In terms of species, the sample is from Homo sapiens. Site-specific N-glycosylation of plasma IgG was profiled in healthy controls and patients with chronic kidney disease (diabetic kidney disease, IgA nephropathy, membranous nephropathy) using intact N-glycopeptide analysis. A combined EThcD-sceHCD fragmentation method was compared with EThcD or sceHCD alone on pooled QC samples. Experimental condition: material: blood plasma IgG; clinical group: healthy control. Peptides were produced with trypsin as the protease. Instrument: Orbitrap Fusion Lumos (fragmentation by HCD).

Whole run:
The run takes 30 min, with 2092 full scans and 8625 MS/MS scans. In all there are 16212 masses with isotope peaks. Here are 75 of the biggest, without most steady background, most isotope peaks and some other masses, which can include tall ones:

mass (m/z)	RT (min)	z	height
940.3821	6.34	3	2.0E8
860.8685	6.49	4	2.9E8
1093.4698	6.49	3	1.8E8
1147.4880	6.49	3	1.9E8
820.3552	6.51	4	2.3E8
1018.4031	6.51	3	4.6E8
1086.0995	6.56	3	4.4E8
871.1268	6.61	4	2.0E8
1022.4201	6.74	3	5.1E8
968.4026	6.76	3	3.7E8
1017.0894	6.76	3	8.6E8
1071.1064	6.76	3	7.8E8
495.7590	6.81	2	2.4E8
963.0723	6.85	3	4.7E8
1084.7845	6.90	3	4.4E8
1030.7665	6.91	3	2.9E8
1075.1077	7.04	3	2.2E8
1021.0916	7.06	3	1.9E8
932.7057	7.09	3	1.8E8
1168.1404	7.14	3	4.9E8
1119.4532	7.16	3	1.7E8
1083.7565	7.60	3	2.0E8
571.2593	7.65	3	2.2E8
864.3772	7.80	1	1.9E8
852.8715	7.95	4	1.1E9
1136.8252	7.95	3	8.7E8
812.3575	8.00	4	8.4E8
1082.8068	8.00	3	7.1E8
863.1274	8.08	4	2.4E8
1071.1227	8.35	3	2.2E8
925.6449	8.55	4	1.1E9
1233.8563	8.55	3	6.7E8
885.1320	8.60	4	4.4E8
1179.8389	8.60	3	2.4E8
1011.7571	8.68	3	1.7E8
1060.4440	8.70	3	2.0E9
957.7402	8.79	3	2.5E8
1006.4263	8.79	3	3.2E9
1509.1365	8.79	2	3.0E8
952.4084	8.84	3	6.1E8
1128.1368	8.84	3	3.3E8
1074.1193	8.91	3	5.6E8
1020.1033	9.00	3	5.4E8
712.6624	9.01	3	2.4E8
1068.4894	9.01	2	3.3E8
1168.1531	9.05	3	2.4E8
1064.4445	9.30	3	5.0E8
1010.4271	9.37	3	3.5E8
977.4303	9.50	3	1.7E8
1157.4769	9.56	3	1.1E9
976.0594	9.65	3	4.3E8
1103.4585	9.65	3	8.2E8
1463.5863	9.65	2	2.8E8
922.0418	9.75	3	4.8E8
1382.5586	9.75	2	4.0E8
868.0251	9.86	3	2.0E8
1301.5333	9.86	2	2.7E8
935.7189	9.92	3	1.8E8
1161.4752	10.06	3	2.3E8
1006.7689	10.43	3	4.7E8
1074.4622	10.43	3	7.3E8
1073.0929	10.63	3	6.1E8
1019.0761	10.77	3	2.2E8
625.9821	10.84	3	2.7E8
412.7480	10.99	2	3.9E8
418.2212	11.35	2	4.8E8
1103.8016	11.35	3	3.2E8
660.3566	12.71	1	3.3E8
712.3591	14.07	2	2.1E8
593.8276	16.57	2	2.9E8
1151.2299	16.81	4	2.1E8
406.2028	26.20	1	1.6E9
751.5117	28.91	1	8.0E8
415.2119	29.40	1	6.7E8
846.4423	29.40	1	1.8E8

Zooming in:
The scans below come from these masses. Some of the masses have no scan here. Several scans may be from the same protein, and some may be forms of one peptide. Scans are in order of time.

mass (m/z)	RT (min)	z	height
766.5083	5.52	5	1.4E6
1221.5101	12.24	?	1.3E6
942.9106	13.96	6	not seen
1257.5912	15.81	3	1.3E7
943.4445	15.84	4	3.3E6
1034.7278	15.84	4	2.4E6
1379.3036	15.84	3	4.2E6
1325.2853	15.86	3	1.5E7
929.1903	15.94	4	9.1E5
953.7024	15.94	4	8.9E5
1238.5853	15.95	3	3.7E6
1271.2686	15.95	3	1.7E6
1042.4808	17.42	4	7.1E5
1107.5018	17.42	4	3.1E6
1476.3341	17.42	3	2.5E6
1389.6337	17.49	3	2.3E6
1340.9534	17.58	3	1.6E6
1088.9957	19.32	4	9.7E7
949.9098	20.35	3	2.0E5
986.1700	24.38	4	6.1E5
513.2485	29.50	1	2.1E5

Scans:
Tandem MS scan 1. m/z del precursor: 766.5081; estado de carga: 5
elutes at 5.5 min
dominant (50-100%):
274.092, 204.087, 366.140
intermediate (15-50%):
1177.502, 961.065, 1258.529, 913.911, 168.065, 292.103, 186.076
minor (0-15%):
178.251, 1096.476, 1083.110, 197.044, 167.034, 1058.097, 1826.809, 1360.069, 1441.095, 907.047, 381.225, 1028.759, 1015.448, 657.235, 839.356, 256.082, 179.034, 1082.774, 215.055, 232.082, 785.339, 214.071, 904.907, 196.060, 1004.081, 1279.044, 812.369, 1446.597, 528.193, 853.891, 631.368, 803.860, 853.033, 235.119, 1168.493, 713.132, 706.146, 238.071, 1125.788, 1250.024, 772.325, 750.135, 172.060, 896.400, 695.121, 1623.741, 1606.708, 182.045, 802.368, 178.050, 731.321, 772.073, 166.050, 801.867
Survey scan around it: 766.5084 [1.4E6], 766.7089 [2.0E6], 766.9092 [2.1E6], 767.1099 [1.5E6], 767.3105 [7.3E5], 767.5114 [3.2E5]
Interpretation: none found

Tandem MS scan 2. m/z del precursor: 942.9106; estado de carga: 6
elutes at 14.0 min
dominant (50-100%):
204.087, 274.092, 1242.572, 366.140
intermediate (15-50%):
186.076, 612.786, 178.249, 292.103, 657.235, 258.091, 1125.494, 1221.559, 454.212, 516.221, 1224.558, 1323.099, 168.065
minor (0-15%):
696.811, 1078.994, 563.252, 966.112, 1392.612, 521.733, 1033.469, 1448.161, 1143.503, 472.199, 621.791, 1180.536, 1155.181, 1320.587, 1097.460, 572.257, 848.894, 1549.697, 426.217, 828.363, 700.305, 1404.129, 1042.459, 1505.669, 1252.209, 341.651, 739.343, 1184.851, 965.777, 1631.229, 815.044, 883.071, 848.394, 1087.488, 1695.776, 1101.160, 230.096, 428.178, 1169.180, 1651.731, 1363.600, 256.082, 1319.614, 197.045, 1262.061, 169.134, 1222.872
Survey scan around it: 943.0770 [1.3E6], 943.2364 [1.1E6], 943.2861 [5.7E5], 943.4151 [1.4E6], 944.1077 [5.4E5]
Interpretation: unassigned

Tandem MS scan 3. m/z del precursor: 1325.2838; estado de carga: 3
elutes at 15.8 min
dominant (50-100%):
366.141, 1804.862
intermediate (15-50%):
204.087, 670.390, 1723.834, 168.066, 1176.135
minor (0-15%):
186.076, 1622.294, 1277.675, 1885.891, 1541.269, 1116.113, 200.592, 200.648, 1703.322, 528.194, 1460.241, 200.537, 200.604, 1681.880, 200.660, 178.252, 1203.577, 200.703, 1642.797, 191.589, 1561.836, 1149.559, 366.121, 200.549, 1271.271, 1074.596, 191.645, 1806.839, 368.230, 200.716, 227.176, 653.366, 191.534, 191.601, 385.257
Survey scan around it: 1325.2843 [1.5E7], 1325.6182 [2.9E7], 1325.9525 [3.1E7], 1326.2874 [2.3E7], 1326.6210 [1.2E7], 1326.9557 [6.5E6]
Interpretation: unassigned

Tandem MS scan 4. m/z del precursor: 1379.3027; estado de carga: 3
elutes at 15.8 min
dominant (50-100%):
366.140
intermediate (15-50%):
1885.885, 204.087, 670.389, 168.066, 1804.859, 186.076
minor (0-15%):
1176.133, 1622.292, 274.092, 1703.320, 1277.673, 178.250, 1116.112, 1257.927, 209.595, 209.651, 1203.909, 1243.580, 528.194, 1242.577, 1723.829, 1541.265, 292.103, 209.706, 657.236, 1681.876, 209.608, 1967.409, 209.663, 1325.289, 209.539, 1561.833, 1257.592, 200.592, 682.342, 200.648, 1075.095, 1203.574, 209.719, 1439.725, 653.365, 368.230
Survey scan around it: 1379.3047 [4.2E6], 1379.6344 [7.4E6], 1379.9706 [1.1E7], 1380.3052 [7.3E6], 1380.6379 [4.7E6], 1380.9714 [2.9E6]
Interpretation: unassigned

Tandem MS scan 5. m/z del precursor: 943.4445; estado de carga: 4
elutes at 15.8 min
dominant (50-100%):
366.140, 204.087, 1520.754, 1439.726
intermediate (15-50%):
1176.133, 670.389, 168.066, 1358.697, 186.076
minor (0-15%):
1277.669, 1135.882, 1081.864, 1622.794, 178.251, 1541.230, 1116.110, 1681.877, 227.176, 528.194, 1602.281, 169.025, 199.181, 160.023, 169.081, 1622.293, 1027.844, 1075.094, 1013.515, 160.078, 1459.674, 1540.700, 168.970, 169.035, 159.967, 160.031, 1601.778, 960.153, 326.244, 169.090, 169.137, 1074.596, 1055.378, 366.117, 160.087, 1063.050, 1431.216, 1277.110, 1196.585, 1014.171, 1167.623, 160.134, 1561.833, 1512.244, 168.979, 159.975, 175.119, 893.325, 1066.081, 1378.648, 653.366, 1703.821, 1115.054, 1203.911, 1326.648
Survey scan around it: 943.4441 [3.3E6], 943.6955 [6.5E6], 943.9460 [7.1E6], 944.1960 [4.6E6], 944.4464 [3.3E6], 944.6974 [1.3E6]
Interpretation: IIVPLNNREN[+1622.5816]ISDPTSPLR, 90%
Fragment annotation: y1 (175.12); y6 (670.39); b2 (227.18); b3 (326.24); y6-NH3 (653.37); a2 (199.18); oxonium HexNAc-2H2O (168.07); oxonium HexNAc-H2O (186.08); oxonium HexNAc (204.09); oxonium HexHexNAc (366.14); oxonium Hex2HexNAc (528.19); Y4 3+ (960.15); Y5 3+ (1014.17); Y0 2+ (1074.60); Y1 2+ (1176.13); Y2 2+ (1277.67); Y3 2+ (1358.70); Y4 2+ (1439.73); Y5 2+ (1520.75); Y0 2+ isotope (1075.09)

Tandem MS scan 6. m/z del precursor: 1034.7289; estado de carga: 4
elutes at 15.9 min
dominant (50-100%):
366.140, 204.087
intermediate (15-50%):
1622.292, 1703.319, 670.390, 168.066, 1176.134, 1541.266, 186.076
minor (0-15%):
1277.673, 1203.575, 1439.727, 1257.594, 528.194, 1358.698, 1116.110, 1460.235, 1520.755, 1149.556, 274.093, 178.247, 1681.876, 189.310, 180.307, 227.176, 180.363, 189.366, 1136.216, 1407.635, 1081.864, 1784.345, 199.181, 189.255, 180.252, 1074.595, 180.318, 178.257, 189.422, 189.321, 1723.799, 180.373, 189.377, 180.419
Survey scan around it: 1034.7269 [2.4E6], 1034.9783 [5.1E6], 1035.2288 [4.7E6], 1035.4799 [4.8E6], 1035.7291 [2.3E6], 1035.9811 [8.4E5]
Interpretation: none found

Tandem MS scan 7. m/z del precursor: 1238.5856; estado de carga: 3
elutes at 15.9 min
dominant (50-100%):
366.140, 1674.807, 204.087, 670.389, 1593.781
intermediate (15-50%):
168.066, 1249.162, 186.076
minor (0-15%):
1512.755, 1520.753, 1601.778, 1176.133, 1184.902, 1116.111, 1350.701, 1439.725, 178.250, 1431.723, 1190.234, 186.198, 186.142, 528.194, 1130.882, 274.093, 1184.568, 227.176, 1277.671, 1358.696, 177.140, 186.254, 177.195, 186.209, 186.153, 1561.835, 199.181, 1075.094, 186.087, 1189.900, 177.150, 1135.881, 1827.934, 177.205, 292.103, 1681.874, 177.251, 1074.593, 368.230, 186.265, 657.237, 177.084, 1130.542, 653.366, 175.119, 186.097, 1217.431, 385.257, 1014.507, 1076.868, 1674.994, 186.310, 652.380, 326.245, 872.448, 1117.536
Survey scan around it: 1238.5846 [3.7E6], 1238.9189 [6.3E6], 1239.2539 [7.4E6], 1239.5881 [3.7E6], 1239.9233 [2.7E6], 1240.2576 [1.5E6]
Interpretation: IIVPLNNRENISDPTSPLR plus an N-glycan near 1566 Da; its composition is open, 90%
Fragment annotation: y1 (175.12); y3 (385.26); y6 (670.39); y8 (872.45); b2 (227.18); b3 (326.25); y3-NH3 (368.23); y6-H2O (652.38); y6-NH3 (653.37); a2 (199.18); oxonium HexNAc-2H2O (168.07); oxonium HexNAc-H2O (186.08); oxonium HexNAc (204.09); oxonium HexHexNAc (366.14); oxonium Hex2HexNAc (528.19); Y0 2+ (1074.59); Y1 2+ (1176.13); Y1+Fuc 2+ (1249.16); Y2 2+ (1277.67); Y2+Fuc 2+ (1350.70); Y3 2+ (1358.70); Y4 2+ (1439.73); Y5 2+ (1520.75); Y0 2+ isotope (1075.09)

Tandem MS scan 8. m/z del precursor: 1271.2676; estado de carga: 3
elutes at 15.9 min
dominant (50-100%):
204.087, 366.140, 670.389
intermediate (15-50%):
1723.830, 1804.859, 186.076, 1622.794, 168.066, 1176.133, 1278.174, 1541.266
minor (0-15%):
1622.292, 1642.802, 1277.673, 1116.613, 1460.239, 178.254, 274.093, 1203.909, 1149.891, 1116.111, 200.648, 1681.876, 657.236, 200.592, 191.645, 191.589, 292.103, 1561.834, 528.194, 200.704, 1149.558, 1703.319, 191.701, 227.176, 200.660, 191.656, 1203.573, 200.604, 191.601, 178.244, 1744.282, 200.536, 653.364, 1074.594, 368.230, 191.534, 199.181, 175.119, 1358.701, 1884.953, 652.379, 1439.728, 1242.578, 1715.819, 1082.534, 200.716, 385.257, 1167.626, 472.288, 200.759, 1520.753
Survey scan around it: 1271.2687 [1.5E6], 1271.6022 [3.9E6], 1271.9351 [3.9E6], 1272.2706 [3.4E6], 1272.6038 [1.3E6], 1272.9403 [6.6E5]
Interpretation: IIVPLNNRENISDPTSPLR, glycosylated (about 1664 Da of glycan, composition uncertain), 90%
Fragment annotation: y1 (175.12); y3 (385.26); y4 (472.29); y6 (670.39); b2 (227.18); y3-NH3 (368.23); y6-H2O (652.38); y6-NH3 (653.36); a2 (199.18); oxonium HexNAc-2H2O (168.07); oxonium HexNAc-H2O (186.08); oxonium HexNAc (204.09); oxonium HexHexNAc (366.14); oxonium Hex2HexNAc (528.19); Y0 2+ (1074.59); Y1 2+ (1176.13); Y2 2+ (1277.67); Y3 2+ (1358.70); Y4 2+ (1439.73); Y5 2+ (1520.75); Y2 2+ isotope (1278.17)

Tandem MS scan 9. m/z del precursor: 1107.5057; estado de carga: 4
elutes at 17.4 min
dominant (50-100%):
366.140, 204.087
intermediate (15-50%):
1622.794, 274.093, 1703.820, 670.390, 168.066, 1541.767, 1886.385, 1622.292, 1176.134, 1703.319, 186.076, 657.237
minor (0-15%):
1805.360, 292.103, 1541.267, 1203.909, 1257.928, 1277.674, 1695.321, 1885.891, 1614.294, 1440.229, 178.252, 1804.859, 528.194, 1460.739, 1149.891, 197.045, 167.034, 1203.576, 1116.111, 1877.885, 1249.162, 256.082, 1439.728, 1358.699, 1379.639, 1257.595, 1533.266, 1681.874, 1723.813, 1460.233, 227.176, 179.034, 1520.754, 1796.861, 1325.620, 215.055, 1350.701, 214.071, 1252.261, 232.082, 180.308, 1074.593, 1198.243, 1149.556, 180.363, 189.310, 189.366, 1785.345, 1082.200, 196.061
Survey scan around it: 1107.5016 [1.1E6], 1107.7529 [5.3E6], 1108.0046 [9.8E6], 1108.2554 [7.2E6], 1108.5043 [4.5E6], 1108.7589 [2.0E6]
Interpretation: unidentified

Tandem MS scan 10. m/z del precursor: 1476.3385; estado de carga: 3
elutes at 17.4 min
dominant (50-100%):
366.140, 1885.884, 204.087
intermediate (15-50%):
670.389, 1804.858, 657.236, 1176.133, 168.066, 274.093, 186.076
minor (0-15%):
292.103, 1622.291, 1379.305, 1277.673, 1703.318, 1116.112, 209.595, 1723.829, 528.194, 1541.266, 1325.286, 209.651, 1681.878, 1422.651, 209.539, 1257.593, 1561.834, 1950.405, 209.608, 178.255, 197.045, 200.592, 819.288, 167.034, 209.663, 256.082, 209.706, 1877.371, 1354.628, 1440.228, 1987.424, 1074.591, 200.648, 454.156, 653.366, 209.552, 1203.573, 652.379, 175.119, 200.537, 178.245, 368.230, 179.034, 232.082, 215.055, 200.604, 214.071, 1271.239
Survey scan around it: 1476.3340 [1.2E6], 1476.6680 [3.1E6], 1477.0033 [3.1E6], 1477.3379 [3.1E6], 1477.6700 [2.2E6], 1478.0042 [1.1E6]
Interpretation: unassigned

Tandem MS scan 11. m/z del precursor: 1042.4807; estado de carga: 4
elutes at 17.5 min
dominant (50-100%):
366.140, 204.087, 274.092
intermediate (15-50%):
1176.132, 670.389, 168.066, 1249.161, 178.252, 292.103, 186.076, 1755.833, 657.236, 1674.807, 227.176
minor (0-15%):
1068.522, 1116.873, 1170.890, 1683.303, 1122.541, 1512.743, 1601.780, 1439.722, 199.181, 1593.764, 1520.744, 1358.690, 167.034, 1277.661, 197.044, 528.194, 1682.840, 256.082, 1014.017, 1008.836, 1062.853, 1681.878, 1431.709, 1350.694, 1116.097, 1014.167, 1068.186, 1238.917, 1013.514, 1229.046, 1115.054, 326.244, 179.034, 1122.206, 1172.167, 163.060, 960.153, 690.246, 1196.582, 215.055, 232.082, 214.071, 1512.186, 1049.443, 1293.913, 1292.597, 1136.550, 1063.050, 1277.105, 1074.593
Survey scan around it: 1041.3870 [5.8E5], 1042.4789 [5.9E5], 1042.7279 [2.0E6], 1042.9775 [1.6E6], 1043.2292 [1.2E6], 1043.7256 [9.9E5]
Interpretation: no peptide assigned

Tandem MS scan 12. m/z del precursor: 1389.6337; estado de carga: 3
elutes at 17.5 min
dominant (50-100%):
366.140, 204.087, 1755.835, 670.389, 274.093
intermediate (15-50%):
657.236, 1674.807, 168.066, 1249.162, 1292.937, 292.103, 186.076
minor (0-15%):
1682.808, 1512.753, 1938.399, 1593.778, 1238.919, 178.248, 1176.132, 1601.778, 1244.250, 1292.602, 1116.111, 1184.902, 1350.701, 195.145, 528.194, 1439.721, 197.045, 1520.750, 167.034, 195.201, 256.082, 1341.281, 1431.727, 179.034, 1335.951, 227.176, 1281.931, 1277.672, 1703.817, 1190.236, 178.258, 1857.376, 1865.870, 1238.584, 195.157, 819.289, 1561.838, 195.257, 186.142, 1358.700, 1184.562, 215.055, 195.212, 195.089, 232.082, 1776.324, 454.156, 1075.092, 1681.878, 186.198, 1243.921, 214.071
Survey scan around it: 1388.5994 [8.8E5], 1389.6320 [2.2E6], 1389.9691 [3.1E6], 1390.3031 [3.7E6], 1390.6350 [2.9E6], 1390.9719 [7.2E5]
Interpretation: not identified

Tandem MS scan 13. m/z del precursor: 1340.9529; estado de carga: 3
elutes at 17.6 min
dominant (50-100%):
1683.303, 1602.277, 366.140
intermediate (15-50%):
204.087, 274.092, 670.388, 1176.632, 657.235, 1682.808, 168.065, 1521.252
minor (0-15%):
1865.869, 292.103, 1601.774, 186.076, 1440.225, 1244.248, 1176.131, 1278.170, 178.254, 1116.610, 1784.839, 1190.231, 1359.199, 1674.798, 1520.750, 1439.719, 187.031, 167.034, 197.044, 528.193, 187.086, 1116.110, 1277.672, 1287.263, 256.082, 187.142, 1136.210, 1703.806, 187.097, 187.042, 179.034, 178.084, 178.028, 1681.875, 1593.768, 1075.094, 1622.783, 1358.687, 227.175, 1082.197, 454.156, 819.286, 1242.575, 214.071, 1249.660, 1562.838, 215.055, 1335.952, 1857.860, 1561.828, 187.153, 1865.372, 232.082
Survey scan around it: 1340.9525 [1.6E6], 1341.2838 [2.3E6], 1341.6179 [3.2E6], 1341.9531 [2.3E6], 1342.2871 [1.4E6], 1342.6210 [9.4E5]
Interpretation: unassigned

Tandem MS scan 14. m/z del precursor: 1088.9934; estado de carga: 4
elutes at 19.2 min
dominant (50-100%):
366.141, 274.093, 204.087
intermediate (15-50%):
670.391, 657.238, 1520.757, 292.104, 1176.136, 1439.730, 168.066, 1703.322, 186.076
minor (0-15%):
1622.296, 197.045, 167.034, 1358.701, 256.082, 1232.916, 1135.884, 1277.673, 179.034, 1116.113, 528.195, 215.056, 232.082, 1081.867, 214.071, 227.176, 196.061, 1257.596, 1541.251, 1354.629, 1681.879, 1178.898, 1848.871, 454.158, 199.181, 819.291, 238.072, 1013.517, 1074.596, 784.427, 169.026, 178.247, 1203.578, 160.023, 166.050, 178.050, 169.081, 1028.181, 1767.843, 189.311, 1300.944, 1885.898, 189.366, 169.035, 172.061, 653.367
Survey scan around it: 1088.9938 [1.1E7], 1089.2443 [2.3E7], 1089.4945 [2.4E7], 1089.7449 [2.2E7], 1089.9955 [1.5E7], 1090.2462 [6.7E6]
Interpretation: no confident match

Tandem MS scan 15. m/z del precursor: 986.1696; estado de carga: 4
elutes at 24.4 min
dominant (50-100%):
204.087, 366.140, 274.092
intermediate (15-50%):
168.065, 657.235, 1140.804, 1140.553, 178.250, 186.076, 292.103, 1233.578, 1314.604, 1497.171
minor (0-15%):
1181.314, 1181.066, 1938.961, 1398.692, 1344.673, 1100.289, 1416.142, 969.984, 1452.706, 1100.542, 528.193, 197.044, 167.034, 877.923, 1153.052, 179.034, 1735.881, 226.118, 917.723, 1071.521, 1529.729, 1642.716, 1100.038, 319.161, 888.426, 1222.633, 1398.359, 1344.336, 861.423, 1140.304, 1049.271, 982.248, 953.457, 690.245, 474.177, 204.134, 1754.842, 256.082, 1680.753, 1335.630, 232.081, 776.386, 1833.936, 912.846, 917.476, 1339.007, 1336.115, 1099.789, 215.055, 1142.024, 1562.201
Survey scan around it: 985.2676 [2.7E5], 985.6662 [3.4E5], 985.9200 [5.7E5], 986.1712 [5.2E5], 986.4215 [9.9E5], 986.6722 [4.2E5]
Interpretation: ALPQPQN[+2204.7724]VTSLLGC[+57.0215]TH via the M+1 peak, 90%
Fragment annotation: y4 (474.18); y8 (888.43); y14 2+ (776.39); oxonium HexNAc-2H2O (168.07); oxonium HexNAc-H2O (186.08); oxonium HexNAc (204.09); oxonium NeuAc-H2O (274.09); oxonium NeuAc (292.10); oxonium HexHexNAc (366.14); oxonium Hex2HexNAc (528.19); oxonium HexHexNAcNeuAc (657.24); Y1 2+ (969.98); Y2 2+ (1071.52); Y4 2+ (1233.58); Y5 2+ (1314.60); Y0 (1735.88); Y1 (1938.96); PQ internal (226.12)

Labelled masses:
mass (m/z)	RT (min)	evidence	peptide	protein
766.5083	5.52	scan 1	unknown	-
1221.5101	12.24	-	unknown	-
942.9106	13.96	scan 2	unknown	-
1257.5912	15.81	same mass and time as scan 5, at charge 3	IIVPLNNREN[+1622.5816]ISDPTSPLR	JCHAIN
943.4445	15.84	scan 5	IIVPLNNREN[+1622.5816]ISDPTSPLR	JCHAIN
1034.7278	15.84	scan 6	unknown	-
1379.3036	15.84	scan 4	unknown	-
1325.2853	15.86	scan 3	unknown	-
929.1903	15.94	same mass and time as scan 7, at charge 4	IIVPLNNRENISDPTSPLR plus an N-glycan near 1566 Da; its composition is open	JCHAIN
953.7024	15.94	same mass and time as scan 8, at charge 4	IIVPLNNRENISDPTSPLR with an N-glycan of about 1664 Da, composition not settled	JCHAIN
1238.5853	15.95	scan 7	IIVPLNNRENISDPTSPLR with an N-glycan of about 1566 Da, composition not settled	JCHAIN
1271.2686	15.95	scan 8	IIVPLNNRENISDPTSPLR, glycosylated (about 1664 Da of glycan, composition uncertain)	JCHAIN
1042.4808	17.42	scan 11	unknown	-
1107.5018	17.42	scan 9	unknown	-
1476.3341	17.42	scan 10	unknown	-
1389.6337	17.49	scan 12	unknown	-
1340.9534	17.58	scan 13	unknown	-
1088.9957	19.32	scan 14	unknown	-
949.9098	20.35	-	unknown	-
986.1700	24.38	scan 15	ALPQPQN[+2204.7724]VTSLLGC[+57.0215]TH via the M+1 peak	HPX
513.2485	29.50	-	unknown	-